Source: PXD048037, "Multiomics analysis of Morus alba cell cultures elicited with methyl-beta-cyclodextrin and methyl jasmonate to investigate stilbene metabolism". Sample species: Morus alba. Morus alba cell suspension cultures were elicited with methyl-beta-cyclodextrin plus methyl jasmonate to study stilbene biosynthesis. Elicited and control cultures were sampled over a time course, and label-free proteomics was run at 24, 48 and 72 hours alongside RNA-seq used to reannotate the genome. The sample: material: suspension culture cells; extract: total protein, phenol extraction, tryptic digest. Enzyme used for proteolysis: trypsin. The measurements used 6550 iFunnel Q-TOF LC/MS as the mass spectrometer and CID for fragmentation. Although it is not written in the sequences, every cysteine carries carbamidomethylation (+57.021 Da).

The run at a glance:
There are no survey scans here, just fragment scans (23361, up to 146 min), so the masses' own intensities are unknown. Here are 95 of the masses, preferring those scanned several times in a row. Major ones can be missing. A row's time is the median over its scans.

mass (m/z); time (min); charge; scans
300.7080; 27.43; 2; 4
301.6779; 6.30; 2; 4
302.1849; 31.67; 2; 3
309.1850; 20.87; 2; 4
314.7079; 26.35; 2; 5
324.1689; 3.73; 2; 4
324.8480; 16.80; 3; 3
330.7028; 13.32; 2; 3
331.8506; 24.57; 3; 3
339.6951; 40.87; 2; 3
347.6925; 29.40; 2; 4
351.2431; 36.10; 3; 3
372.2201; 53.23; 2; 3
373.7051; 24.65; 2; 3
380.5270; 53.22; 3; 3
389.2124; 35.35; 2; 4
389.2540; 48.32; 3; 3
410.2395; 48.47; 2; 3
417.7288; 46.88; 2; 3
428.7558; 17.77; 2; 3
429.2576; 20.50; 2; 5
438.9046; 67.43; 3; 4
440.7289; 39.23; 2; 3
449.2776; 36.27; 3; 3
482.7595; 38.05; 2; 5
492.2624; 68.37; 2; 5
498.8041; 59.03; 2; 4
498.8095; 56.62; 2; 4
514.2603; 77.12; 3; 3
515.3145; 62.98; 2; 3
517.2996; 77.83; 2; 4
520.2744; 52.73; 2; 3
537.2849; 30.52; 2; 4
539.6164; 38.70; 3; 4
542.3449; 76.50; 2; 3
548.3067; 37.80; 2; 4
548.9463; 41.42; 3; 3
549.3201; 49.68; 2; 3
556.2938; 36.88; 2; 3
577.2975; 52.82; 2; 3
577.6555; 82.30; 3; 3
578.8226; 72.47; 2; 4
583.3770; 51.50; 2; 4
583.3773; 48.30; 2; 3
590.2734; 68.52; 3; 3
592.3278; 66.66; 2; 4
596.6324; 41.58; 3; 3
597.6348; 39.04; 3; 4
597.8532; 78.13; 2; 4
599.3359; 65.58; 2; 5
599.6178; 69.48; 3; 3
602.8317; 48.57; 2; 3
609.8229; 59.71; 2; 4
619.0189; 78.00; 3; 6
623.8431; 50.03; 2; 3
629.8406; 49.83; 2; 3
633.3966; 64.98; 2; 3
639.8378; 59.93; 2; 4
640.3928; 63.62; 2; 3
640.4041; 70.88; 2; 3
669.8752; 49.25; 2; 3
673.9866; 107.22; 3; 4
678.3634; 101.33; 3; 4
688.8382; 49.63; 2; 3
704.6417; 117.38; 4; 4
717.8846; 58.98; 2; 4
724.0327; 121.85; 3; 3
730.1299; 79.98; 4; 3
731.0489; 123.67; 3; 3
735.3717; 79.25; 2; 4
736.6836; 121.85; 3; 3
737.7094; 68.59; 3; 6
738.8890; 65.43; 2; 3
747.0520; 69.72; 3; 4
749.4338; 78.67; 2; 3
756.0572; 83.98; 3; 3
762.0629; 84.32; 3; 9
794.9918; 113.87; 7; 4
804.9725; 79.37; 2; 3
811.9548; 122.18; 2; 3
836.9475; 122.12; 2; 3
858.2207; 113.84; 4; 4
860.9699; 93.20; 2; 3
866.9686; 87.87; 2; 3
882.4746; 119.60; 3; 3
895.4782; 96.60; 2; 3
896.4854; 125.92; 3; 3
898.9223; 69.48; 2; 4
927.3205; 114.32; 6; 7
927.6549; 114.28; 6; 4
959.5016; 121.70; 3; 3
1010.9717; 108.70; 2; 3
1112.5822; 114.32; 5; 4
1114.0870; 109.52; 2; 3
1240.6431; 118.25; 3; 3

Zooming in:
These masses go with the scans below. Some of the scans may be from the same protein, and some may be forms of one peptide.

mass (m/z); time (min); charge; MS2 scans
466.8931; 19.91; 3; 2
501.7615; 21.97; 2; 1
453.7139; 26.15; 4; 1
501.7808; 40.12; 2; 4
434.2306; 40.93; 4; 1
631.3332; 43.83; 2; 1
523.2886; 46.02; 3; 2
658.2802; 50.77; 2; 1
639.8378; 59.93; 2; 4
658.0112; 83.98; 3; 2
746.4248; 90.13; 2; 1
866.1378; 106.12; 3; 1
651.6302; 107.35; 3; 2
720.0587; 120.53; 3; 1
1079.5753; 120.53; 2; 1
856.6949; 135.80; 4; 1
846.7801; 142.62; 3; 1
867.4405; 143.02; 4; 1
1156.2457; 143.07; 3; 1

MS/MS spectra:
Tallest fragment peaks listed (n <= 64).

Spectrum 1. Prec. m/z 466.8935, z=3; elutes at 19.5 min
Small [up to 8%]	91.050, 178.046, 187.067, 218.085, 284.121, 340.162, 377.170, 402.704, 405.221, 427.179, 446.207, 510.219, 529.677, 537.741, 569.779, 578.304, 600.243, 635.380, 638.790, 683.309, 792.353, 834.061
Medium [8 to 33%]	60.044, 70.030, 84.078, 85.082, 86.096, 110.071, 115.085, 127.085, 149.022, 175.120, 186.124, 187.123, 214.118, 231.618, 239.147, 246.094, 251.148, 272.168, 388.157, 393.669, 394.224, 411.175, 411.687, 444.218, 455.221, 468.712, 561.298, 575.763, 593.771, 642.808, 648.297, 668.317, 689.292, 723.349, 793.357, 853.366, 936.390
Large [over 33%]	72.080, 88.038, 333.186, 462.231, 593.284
Matched peaks:
| m/z | ion |
|---|---|
| 60.04 | immonium S |
| 72.08 | immonium V |
| 86.10 | immonium L/I |
| 88.04 | immonium D |
| 110.07 | immonium H |
| 175.12 | y1+ |
| 186.12 | a2+ |
| 214.12 | b2+ |
| 231.62 | y4++ |
| 251.15 | int IH |
| 333.19 | y3+ |
| 411.18 | b8-NH3++ |
| 444.22 | y4-H2O+ |
| 462.23 | y4+ |
| 561.30 | y5+ |
| 593.28 | y11++ |
| 642.81 | y12++ |
| 723.35 | b7+ |
ID: NVIHGSDS(+27.99)VESAR
Estimated confidence: fair, 70%
Could also be: NVIHGS(+27.99)DSVESAR - speculative, 20%
Localization is not certain.

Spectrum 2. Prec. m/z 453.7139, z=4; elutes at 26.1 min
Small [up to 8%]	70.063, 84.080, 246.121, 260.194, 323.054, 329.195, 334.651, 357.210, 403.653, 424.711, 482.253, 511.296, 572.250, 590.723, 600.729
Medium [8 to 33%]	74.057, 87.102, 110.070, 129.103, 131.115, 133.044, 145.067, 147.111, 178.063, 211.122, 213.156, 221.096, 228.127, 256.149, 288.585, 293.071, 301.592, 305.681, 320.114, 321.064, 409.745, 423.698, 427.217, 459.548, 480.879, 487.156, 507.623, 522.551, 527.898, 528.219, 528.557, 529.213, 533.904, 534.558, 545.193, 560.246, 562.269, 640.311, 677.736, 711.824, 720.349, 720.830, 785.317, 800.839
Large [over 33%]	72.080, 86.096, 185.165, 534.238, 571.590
Matched peaks:
| m/z | ion |
|---|---|
| 72.08 | immonium V |
| 84.08 | immonium K-NH3 |
| 86.10 | immonium L/I |
| 110.07 | immonium H |
| 133.04 | immonium C(cam) |
| 147.11 | y1+ |
| 185.17 | a2+ |
| 213.16 | b2+ |
| 256.15 | y4++ |
| 305.68 | y5++ |
| 357.21 | y3-NH3+ |
| 427.22 | y11+++ |
| 482.25 | y8++ |
| 511.30 | y4+ |
| 533.90 | y13+++ |
| 534.24 | y13+++ isotope |
| 562.27 | y9++ |
| 571.59 | y14+++ |
| 640.31 | y11++ |
| 711.82 | y12-NH3++ |
ID: VLCCGVCHTDVHQVK
Estimated confidence: firm, 99%
Could also be: -

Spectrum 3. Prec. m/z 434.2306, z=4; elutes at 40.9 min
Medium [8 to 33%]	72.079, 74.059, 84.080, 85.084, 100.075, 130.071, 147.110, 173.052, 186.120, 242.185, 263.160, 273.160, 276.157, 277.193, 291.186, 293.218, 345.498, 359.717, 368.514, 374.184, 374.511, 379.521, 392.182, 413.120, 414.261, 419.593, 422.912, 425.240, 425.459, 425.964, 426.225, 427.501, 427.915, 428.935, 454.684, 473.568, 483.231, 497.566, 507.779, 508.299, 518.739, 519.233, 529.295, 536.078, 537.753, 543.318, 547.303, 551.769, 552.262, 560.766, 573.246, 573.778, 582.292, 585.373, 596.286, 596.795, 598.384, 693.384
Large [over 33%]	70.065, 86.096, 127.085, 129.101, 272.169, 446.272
Matched peaks:
| m/z | ion |
|---|---|
| 70.07 | immonium P |
| 74.06 | immonium T |
| 84.08 | immonium K-NH3 |
| 86.10 | immonium L/I |
| 186.12 | y3-H2O++ |
| 242.19 | b2+ |
| 263.16 | y5-H2O++ |
| 272.17 | y5++ |
| 425.24 | b9-NH3++ |
| 446.27 | y4+ |
| 518.74 | y10++ |
| 543.32 | y5+ |
| 551.77 | b11-H2O++ |
| 552.26 | b11-NH3++ |
| 560.77 | b11++ |
| 596.29 | b12++ |
ID: KIIGATNPAESAPGTIR plus a potassium ion in place of a proton (+37.956 Da), site not determined
Estimated confidence: tentative, 40%
Could also be: -

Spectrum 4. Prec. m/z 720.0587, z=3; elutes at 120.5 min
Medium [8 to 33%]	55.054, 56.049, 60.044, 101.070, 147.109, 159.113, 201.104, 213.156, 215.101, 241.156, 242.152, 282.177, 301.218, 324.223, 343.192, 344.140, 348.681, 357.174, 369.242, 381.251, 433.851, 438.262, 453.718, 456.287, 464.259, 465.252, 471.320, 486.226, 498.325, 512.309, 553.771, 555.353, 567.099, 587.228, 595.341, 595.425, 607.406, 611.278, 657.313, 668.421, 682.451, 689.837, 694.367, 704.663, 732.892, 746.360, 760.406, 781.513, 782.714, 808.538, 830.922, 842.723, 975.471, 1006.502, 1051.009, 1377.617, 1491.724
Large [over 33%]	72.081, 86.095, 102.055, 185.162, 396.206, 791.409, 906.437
Matched peaks:
| m/z | ion |
|---|---|
| 60.04 | immonium S |
| 72.08 | immonium V |
| 86.10 | immonium L/I |
| 101.07 | immonium Q |
| 102.06 | immonium E |
| 185.16 | a2+ |
| 213.16 | b2+ |
| 215.10 | int VD |
| 282.18 | b3-H2O+ |
| 344.14 | int DEV |
| 357.17 | int LQD |
| 381.25 | b4-H2O+ |
| 396.21 | y7++ |
| 453.72 | y8++ |
| 464.26 | y4+ |
| 498.33 | b5+ |
| 555.35 | b6+ |
| 668.42 | b7+ |
| 694.37 | y6+ |
| 781.51 | b8+ |
| 791.41 | y7+ |
| 830.92 | y15++ |
| 906.44 | y8+ |
| 1377.62 | y12+ |
ID: VLSVVGLLQDEVDPMVSVMK
Estimated confidence: good, 90%
Could also be: -

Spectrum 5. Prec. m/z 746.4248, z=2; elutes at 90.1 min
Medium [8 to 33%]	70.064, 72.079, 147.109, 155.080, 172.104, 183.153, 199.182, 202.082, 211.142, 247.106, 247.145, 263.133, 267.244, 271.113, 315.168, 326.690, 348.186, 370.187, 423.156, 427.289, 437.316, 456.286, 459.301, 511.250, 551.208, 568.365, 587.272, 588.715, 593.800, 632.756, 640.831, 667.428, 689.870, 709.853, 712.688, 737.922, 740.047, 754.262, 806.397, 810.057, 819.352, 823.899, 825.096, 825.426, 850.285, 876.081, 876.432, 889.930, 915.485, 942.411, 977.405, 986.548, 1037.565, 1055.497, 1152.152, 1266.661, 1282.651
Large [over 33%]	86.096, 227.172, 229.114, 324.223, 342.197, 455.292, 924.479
Matched peaks:
| m/z | ion |
|---|---|
| 72.08 | immonium V |
| 86.10 | immonium L/I |
| 199.18 | a2+ |
| 227.17 | b2+ |
| 342.20 | b3+ |
| 348.19 | y3+ |
| 427.29 | a4+ |
| 455.29 | b4+ |
| 511.25 | y4+ |
| 568.37 | b5+ |
| 667.43 | b6+ |
| 689.87 | y12++ |
| 737.92 | precursor-NH3++ |
| 825.43 | y7+ |
| 924.48 | y8+ |
| 1037.57 | y9+ |
ID: LLDLIVNSLYSNK
Estimated confidence: firm, 99%
Could also be: -

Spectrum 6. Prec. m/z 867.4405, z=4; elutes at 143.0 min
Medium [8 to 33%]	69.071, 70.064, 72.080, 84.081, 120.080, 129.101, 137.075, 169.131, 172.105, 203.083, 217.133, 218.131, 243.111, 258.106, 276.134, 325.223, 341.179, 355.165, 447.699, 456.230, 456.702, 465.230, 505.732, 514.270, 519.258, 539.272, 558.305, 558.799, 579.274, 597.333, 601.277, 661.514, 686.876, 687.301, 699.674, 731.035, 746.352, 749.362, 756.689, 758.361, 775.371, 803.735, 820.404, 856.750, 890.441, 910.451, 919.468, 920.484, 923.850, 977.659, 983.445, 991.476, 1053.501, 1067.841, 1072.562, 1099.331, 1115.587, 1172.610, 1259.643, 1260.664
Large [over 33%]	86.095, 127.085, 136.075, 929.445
Matched peaks:
| m/z | ion |
|---|---|
| 70.06 | immonium P |
| 72.08 | immonium V |
| 84.08 | immonium K-NH3 |
| 86.10 | immonium L/I |
| 120.08 | immonium F |
| 129.10 | y1-H2O+ |
| 136.08 | immonium Y |
| 203.08 | int AM |
| 341.18 | int SGPV |
| 465.23 | b8++ |
| 519.26 | y4+ |
| 558.31 | y10++ |
| 686.88 | y13++ |
| 687.30 | b6+ |
| 746.35 | b13++ |
| 749.36 | y6+ |
| 820.40 | y7+ |
| 919.47 | y8+ |
| 929.45 | b8+ |
| 991.48 | b17++ |
| 1115.59 | y10+ |
| 1172.61 | y11+ |
| 1259.64 | y12+ |
| 1260.66 | y23-H2O++ |
ID: HYADLSAK(+43.01)PFFNGLVDYIISGPVVAMVWEGK
Estimated confidence: tentative, 40%
Could also be: -

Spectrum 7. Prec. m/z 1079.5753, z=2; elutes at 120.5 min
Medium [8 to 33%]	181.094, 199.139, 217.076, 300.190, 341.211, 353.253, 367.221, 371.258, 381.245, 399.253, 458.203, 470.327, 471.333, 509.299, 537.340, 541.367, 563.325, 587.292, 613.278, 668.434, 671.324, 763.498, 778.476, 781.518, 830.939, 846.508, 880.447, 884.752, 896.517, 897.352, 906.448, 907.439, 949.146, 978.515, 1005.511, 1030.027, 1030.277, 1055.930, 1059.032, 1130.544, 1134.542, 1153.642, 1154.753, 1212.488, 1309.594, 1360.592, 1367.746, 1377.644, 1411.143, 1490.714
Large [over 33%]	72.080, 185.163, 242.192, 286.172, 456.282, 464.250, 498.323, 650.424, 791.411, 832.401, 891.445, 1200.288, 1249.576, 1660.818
Same neutral mass as scan 4, in a different charge state and at about the same time. Shared peaks include that scan's b5+, b7+, b8+, y4+, y7+, y8+ and y12+.
Matched peaks:
| m/z | ion |
|---|---|
| 72.08 | immonium V |
| 185.16 | a2+ |
| 300.19 | b3+ |
| 381.25 | b4-H2O+ |
| 399.25 | b4+ |
| 464.25 | y4+ |
| 498.32 | b5+ |
| 537.34 | b6-H2O+ |
| 563.33 | y5+ |
| 650.42 | b7-H2O+ |
| 668.43 | b7+ |
| 763.50 | b8-H2O+ |
| 781.52 | b8+ |
| 791.41 | y7+ |
| 880.45 | y16++ |
| 906.45 | y8+ |
| 1005.51 | y9+ |
| 1030.03 | y19++ |
| 1134.54 | y10+ |
| 1153.64 | b11+ |
| 1249.58 | y11+ |
| 1360.59 | y12-NH3+ |
| 1367.75 | b13+ |
| 1377.64 | y12+ |
| 1490.71 | y13+ |
| 1660.82 | y15+ |
ID: VLSVVGLLQDEVDPMVSVMK
Estimated confidence: firm, 99%
Could also be: -

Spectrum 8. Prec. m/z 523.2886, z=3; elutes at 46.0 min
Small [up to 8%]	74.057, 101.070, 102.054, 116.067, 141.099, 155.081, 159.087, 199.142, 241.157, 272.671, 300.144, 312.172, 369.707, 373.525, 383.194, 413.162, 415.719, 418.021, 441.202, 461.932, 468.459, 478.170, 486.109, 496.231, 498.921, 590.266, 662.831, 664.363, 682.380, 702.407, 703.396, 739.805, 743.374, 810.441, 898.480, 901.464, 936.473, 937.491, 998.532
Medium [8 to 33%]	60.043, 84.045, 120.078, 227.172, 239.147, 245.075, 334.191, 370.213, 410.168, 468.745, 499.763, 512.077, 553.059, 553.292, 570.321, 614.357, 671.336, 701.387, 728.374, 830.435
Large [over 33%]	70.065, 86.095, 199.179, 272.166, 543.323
Matched peaks:
| m/z | ion |
|---|---|
| 60.04 | immonium S |
| 70.07 | immonium P |
| 84.05 | immonium E-H2O |
| 86.10 | immonium L/I |
| 102.05 | immonium E |
| 155.08 | int PG |
| 199.18 | a2+ |
| 227.17 | b2+ |
| 272.17 | y5++ |
| 415.72 | y8++ |
| 499.76 | y10++ |
| 543.32 | y5+ |
| 553.29 | b6-NH3+ |
| 570.32 | b6+ |
| 614.36 | y6+ |
| 662.83 | y14-NH3++ |
| 671.34 | y14++ |
| 701.39 | y7+ |
| 830.44 | y8+ |
| 901.46 | y9+ |
| 936.47 | b10-H2O+ |
| 998.53 | y10+ |
ID: IIGATNPAESAPGTIR
Estimated confidence: good, 90%
Could also be: -

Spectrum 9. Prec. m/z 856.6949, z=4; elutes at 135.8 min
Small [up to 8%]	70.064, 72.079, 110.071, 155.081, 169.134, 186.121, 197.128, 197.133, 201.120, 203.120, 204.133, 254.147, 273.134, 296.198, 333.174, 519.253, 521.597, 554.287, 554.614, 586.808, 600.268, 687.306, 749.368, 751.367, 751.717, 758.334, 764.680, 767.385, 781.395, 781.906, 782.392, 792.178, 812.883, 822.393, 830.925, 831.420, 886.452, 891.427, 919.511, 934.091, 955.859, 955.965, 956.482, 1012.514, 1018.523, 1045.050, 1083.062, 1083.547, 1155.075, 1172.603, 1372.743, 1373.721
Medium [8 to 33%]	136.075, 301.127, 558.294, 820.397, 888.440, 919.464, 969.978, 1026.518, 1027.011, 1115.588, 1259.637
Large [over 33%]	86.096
Matched peaks:
| m/z | ion |
|---|---|
| 70.06 | immonium P |
| 72.08 | immonium V |
| 86.10 | immonium L/I |
| 110.07 | immonium H |
| 136.08 | immonium Y |
| 155.08 | int GP |
| 169.13 | int PV-CO |
| 186.12 | y2-H2O+ |
| 197.13 | int PV |
| 201.12 | int LS |
| 204.13 | y2+ |
| 254.15 | int GPV |
| 273.13 | a2+ |
| 301.13 | b2+ |
| 333.17 | y3+ |
| 519.25 | y4+ |
| 554.29 | b15+++ |
| 558.29 | y10++ |
| 586.81 | y11++ |
| 600.27 | b5+ |
| 687.31 | b6+ |
| 749.37 | y6+ |
| 751.37 | b20+++ |
| 758.33 | b7+ |
| 781.40 | b14++ |
| 820.40 | y7+ |
| 830.93 | b15++ |
| 831.42 | b15++ isotope |
| 886.45 | b8+ |
| 888.44 | b16++ |
| 919.46 | y8+ |
| 969.98 | b17++ |
| 1018.52 | y9+ |
| 1026.52 | b18++ |
| 1027.01 | b18++ isotope |
| 1083.06 | b19++ |
| 1115.59 | y10+ |
| 1155.08 | b21++ |
| 1172.60 | y11+ |
| 1259.64 | y12+ |
| 1372.74 | y13+ |
ID: HYADLSAKPFFNGLVDYIISGPVVAMVWEGK
Estimated confidence: firm, 99%
Could also be: -

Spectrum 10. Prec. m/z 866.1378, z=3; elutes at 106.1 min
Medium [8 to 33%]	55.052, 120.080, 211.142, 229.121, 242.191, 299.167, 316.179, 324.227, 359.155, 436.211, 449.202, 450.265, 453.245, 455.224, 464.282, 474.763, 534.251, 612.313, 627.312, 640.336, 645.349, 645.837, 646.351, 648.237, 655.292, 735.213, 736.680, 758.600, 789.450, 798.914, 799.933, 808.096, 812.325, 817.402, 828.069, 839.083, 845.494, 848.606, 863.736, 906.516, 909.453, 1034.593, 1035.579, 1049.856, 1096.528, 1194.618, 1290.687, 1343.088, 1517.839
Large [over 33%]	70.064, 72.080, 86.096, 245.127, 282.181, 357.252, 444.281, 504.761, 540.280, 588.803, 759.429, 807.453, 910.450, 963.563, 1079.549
Matched peaks:
| m/z | ion |
|---|---|
| 70.06 | immonium P |
| 72.08 | immonium V |
| 86.10 | immonium L/I |
| 211.14 | b2+ |
| 282.18 | int APL |
| 324.23 | int PLL |
| 357.25 | y3+ |
| 444.28 | y4+ |
| 453.25 | int PGQVA |
| 588.80 | y11-H2O++ |
| 612.31 | int PLLCAG |
| 627.31 | b6+ |
| 645.35 | y12-H2O++ |
| 645.84 | y12-NH3++ |
| 759.43 | y14++ |
| 789.45 | y7-H2O+ |
| 807.45 | y7+ |
| 906.52 | y8+ |
| 909.45 | b9+ |
| 963.56 | y9+ |
| 1034.59 | y10+ |
| 1079.55 | b11+ |
| 1194.62 | y11+ |
| 1290.69 | y12-NH3+ |
| 1517.84 | y14+ |
ID: IPEGMVPGQVAPLLCAGVTVYSPLK
Estimated confidence: good, 90%
Could also be: -

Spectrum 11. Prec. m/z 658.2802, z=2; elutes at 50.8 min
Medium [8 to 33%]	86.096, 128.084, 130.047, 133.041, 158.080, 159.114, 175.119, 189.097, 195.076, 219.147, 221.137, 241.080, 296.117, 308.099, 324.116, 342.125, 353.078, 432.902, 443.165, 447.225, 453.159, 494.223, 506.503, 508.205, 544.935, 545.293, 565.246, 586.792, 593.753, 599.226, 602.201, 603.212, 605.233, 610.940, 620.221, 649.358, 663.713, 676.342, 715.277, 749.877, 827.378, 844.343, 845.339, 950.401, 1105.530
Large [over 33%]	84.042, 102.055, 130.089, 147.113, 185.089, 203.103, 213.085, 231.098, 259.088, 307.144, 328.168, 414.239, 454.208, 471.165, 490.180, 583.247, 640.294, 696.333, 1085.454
Matched peaks:
| m/z | ion |
|---|---|
| 86.10 | immonium L/I |
| 102.06 | a1+ |
| 130.09 | y1-NH3+ |
| 133.04 | immonium C(cam) |
| 147.11 | y1+ |
| 203.10 | a2+ |
| 213.09 | b2-H2O+ |
| 231.10 | b2+ |
| 307.14 | y2+ |
| 342.13 | b3-H2O+ |
| 454.21 | y3+ |
| 471.17 | b4-H2O+ |
| 565.25 | y4-H2O+ |
| 583.25 | y4+ |
| 593.75 | y9++ |
| 602.20 | b5-H2O+ |
| 620.22 | b5+ |
| 696.33 | y5+ |
| 827.38 | y6+ |
| 844.34 | b7-H2O+ |
| 1085.45 | y8+ |
ID: ETEEMLEFCK
Estimated confidence: firm, 99%
Could also be: -

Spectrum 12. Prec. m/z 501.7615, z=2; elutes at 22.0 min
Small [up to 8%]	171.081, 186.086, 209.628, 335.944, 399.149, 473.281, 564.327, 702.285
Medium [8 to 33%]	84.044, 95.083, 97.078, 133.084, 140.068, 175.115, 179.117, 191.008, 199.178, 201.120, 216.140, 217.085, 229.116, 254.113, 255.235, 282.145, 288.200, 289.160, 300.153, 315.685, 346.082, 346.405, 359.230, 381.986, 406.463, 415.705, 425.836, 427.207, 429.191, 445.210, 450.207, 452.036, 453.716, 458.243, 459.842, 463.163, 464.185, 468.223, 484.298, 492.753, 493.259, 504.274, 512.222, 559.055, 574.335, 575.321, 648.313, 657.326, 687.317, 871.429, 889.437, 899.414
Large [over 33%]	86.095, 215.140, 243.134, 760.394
Matched peaks:
| m/z | ion |
|---|---|
| 84.04 | immonium E-H2O |
| 86.10 | immonium L/I |
| 175.12 | y1+ |
| 186.09 | int NA |
| 215.14 | a2+ |
| 243.13 | b2+ |
| 282.15 | b3-H2O+ |
| 288.20 | y2+ |
| 300.15 | b3+ |
| 429.19 | b4+ |
| 473.28 | y4+ |
| 492.75 | precursor-H2O++ |
| 493.26 | precursor-NH3++ |
| 574.34 | y5+ |
| 760.39 | y7+ |
| 871.43 | y8-H2O+ |
| 889.44 | y8+ |
ID: LEGETNALR
Estimated confidence: good, 90%
Could also be: -

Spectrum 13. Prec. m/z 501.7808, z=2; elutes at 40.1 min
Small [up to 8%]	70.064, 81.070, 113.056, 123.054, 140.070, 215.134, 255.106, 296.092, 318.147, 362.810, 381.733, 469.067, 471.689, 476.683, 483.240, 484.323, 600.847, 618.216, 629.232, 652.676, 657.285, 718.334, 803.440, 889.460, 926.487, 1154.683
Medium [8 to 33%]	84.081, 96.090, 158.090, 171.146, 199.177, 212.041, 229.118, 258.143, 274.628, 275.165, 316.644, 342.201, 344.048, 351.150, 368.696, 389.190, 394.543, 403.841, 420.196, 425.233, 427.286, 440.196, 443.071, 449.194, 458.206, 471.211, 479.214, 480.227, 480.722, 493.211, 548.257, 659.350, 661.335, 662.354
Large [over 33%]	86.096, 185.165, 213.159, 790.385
Matched peaks:
| m/z | ion |
|---|---|
| 86.10 | immonium L/I |
| 158.09 | y1-NH3+ |
| 185.17 | a2+ |
| 213.16 | b2+ |
| 229.12 | int VE |
| 342.20 | b3+ |
| 420.20 | y3+ |
| 548.26 | y4+ |
| 661.34 | y5+ |
| 790.39 | y6+ |
| 889.46 | y7+ |
ID: IVEIQMNR
Estimated confidence: good, 90%
Could also be: -

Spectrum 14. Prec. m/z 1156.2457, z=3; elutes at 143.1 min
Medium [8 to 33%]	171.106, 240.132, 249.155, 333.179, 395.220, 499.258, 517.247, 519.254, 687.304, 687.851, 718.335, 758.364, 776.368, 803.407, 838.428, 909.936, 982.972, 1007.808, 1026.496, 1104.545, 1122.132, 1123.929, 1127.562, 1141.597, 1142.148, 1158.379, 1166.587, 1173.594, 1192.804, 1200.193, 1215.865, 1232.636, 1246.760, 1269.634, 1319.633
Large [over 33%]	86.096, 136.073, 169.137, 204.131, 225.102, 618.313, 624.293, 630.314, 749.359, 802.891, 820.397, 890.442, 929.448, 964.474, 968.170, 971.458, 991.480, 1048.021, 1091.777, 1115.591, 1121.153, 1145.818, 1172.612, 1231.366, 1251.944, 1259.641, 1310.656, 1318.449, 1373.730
Relative to scan 9, the neutral mass is about 42.96 Da heavier. Recurring here: scan 9's y2+, y3+, y4+, y6+, y7+, y10+, y11+ and y12+. Moved by the same mass, divided by the ion's charge: scan 9's b14++ to 802.89, b16++ to 909.94, b17++ to 991.48, b18++ to 1048.02, b19++ to 1104.55.
Matched peaks:
| m/z | ion |
|---|---|
| 86.10 | immonium L/I |
| 136.07 | immonium Y |
| 204.13 | y2+ |
| 333.18 | y3+ |
| 519.25 | y4+ |
| 618.31 | y5+ |
| 630.31 | y12++ |
| 687.30 | b6+ |
| 749.36 | y6+ |
| 802.89 | b14++ |
| 820.40 | y7+ |
| 909.94 | b16++ |
| 929.45 | b8+ |
| 982.97 | b17-NH3++ |
| 991.48 | b17++ |
| 1026.50 | b9+ |
| 1048.02 | b18++ |
| 1104.55 | b19++ |
| 1115.59 | y10+ |
| 1172.61 | y11+ |
| 1259.64 | y12+ |
| 1269.63 | y23++ |
ID: HYADLSAK(+43.01)PFFNGLVDYIISGPVVAMVWEGK
Estimated confidence: fair, 80%
Could also be: -

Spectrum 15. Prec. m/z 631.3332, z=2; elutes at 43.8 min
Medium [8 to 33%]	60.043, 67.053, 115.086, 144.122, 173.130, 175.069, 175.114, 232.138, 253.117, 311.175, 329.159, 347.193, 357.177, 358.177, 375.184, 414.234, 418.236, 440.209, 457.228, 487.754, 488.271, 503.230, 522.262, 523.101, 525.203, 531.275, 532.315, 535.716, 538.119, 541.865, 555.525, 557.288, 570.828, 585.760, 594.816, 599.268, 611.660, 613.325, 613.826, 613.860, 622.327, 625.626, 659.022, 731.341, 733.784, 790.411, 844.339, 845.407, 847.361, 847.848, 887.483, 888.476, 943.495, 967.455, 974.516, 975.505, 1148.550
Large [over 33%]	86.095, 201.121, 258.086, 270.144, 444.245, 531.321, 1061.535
Matched peaks:
| m/z | ion |
|---|---|
| 60.04 | immonium S |
| 86.10 | immonium L/I |
| 173.13 | a2+ |
| 175.07 | int SS |
| 201.12 | b2+ |
| 232.14 | y2+ |
| 270.14 | b3-H2O+ |
| 347.19 | a4+ |
| 357.18 | b4-H2O+ |
| 375.18 | b4+ |
| 418.24 | y4+ |
| 444.25 | y8++ |
| 487.75 | y9++ |
| 522.26 | y10-H2O++ |
| 531.28 | y10++ |
| 531.32 | y5+ |
| 622.33 | precursor-H2O++ |
| 731.34 | b7+ |
| 790.41 | y7+ |
| 887.48 | y8+ |
| 943.50 | b9+ |
| 974.52 | y9+ |
| 1061.54 | y10+ |
| 1148.55 | y11+ |
ID: LSSSPCVLVSGR
Estimated confidence: firm, 99%
Could also be: -

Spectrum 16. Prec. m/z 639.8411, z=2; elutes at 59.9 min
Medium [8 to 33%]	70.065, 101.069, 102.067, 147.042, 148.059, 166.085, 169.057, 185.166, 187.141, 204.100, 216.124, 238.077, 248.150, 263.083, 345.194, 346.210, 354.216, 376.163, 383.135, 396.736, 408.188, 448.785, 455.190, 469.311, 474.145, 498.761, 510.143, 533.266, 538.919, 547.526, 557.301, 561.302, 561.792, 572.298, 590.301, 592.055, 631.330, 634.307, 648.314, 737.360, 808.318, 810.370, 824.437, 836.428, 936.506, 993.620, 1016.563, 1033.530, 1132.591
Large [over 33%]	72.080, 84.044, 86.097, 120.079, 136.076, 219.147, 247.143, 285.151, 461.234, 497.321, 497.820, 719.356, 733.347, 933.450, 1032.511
Matched peaks:
| m/z | ion |
|---|---|
| 72.08 | immonium V |
| 84.04 | immonium E-H2O |
| 86.10 | immonium L/I |
| 120.08 | immonium F |
| 148.06 | y1+ |
| 219.15 | a2+ |
| 247.14 | b2+ |
| 263.08 | y2+ |
| 346.21 | b3+ |
| 376.16 | y3+ |
| 461.23 | b4+ |
| 557.30 | b11-H2O++ |
| 631.33 | precursor-NH3++ |
| 648.31 | y6+ |
| 719.36 | y7+ |
| 933.45 | y9+ |
| 1016.56 | b10+ |
| 1032.51 | y10+ |
ID: FVVDVAGSKLDE
Estimated confidence: good, 90%
Could also be: -

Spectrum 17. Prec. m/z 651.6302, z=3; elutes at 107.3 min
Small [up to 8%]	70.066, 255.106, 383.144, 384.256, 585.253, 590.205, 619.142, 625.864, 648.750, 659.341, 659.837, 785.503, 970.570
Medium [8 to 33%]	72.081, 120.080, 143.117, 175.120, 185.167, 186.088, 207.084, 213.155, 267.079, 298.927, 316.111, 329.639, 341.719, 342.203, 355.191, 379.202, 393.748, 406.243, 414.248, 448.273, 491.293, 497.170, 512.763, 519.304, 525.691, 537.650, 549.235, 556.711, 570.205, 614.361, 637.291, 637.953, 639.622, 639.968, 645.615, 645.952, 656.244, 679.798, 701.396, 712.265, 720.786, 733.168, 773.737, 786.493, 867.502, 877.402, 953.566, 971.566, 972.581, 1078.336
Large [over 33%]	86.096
Matched peaks: nothing assigned
ID: none found

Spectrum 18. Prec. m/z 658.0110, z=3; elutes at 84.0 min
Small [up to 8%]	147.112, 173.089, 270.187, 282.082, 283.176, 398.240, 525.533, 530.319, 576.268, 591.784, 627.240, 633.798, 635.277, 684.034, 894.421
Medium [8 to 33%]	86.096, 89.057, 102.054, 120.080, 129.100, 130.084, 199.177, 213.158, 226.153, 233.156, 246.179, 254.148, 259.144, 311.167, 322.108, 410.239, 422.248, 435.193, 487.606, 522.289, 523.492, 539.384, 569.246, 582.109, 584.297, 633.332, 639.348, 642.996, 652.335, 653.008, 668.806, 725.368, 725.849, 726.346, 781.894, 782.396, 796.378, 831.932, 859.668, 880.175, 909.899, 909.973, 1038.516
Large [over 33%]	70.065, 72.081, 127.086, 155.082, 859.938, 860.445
Matched peaks:
| m/z | ion |
|---|---|
| 70.07 | immonium P |
| 72.08 | immonium V |
| 86.10 | immonium L/I |
| 102.05 | immonium E |
| 120.08 | immonium F |
| 127.09 | a2+ |
| 129.10 | y1-H2O+ |
| 130.08 | y1-NH3+ |
| 147.11 | y1+ |
| 155.08 | b2+ |
| 213.16 | int VI |
| 226.15 | a3+ |
| 246.18 | y2+ |
| 254.15 | b3+ |
| 283.18 | a4+ |
| 311.17 | b4+ |
| 410.24 | b5+ |
| 522.29 | y4+ |
| 652.34 | precursor-NH3+++ |
| 668.81 | y11++ |
| 781.89 | y13++ |
| 782.40 | y13++ isotope |
| 859.94 | y15++ |
| 860.45 | y15++ isotope |
ID: GPVGVILFNHSDVDFEVK
Estimated confidence: firm, 99%
Could also be: -

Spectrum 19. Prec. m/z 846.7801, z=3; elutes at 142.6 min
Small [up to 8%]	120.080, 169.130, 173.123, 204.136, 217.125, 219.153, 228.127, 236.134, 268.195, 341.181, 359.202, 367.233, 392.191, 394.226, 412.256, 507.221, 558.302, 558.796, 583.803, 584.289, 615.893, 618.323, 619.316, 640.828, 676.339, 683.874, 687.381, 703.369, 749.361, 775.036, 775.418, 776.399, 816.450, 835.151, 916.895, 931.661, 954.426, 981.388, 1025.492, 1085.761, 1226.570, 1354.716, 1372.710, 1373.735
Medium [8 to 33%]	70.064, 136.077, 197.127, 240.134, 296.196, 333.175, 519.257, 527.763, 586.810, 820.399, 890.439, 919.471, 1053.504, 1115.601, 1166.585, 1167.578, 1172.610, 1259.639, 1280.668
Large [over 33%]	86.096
Against scan 9, the neutral mass is about 885.43 Da lighter. The peaks in common include that scan's y6+, y7+, y8+, y10+, y10++, y11+, y11++ and y12+.
Matched peaks:
| m/z | ion |
|---|---|
| 70.06 | immonium P |
| 86.10 | immonium L/I |
| 120.08 | immonium F |
| 136.08 | immonium Y |
| 197.13 | int PV |
| 204.14 | y2+ |
| 296.20 | int PVV |
| 333.18 | y3+ |
| 341.18 | int SGPV |
| 367.23 | int PVVA |
| 392.19 | b3+ |
| 519.26 | y4+ |
| 558.30 | y10++ |
| 586.81 | y11++ |
| 618.32 | y5+ |
| 676.34 | b6+ |
| 749.36 | y6+ |
| 775.42 | b7+ |
| 820.40 | y7+ |
| 890.44 | b8+ |
| 919.47 | y8+ |
| 1053.50 | b9+ |
| 1115.60 | y10+ |
| 1166.59 | b10+ |
| 1167.58 | b10+ isotope |
| 1172.61 | y11+ |
| 1259.64 | y12+ |
| 1354.72 | y13-H2O+ |
| 1372.71 | y13+ |
ID: PFFNGLVDYIISGPVVAMVWEGK
Estimated confidence: firm, 99%
Could also be: -

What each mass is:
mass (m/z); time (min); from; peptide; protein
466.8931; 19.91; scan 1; NVIHGSDS(+27.99)VESAR (site uncertain); Nucleoside diphosphate kinase (W9SL33)
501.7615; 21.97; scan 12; LEGETNALR; Peroxisomal membrane protein PEX14 (W9RQB1)
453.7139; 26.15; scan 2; VLCCGVCHTDVHQVK; CAD1
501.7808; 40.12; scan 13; IVEIQMNR; Chaperone protein (W9QX74)
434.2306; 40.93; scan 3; KIIGATNPAESAPGTIR with a potassium ion in place of a proton (+37.956 Da); the site is not settled (only a guess); Nucleoside diphosphate kinase (W9SL33), if the peptide is right
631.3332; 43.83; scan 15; LSSSPCVLVSGR; Heat shock protein 90 (W9SBQ7)
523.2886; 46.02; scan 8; IIGATNPAESAPGTIR; Nucleoside diphosphate kinase (W9SL33)
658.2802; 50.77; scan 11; ETEEMLEFCK; CAD1
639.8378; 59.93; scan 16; FVVDVAGSKLDE; CAD1
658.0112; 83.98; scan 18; GPVGVILFNHSDVDFEVK; Deoxyuridine 5'-triphosphate nucleotidohydrolase (W9RT19)
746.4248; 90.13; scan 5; LLDLIVNSLYSNK; Heat shock protein 90 (W9SBQ7)
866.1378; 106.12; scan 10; IPEGMVPGQVAPLLCAGVTVYSPLK; CAD1
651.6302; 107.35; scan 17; unlabelled; -
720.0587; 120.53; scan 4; VLSVVGLLQDEVDPMVSVMK; 26S proteasome regulatory subunit 4-B-like protein (W9SS15)
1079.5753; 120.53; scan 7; VLSVVGLLQDEVDPMVSVMK; 26S proteasome regulatory subunit 4-B-like protein (W9SS15)
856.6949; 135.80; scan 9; HYADLSAKPFFNGLVDYIISGPVVAMVWEGK; Nucleoside diphosphate kinase (W9SL33)
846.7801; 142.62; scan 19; PFFNGLVDYIISGPVVAMVWEGK; Nucleoside diphosphate kinase (W9SL33)
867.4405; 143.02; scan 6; HYADLSAK(+43.01)PFFNGLVDYIISGPVVAMVWEGK (only a guess); Nucleoside diphosphate kinase (W9SL33), if the peptide is right
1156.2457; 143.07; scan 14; HYADLSAK(+43.01)PFFNGLVDYIISGPVVAMVWEGK (uncertain); Nucleoside diphosphate kinase (W9SL33), if the peptide is right

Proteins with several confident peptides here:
- Scans 1, 8, 9 and 19: 4 peptides of Nucleoside diphosphate kinase (L484_001634, W9SL33, Morus notabilis). These scans cover residues 48-78, 87-102 and 112-124 of its 148 residues. Scans 3, 6 and 14 may belong here too.
- Scans 2, 10, 11 and 16: 4 peptides of Cinnamyl alcohol dehydrogenase (CAD1, A0A679C7U4, Morus alba). These scans cover residues 41-55, 149-173, 305-314 and 346-357 of its 357 residues.
- Scans 5 and 15: 2 peptides of Heat shock protein 90 (L484_020019, W9SBQ7, Morus notabilis). These scans cover residues 104-116 and 654-665 of its 795 residues.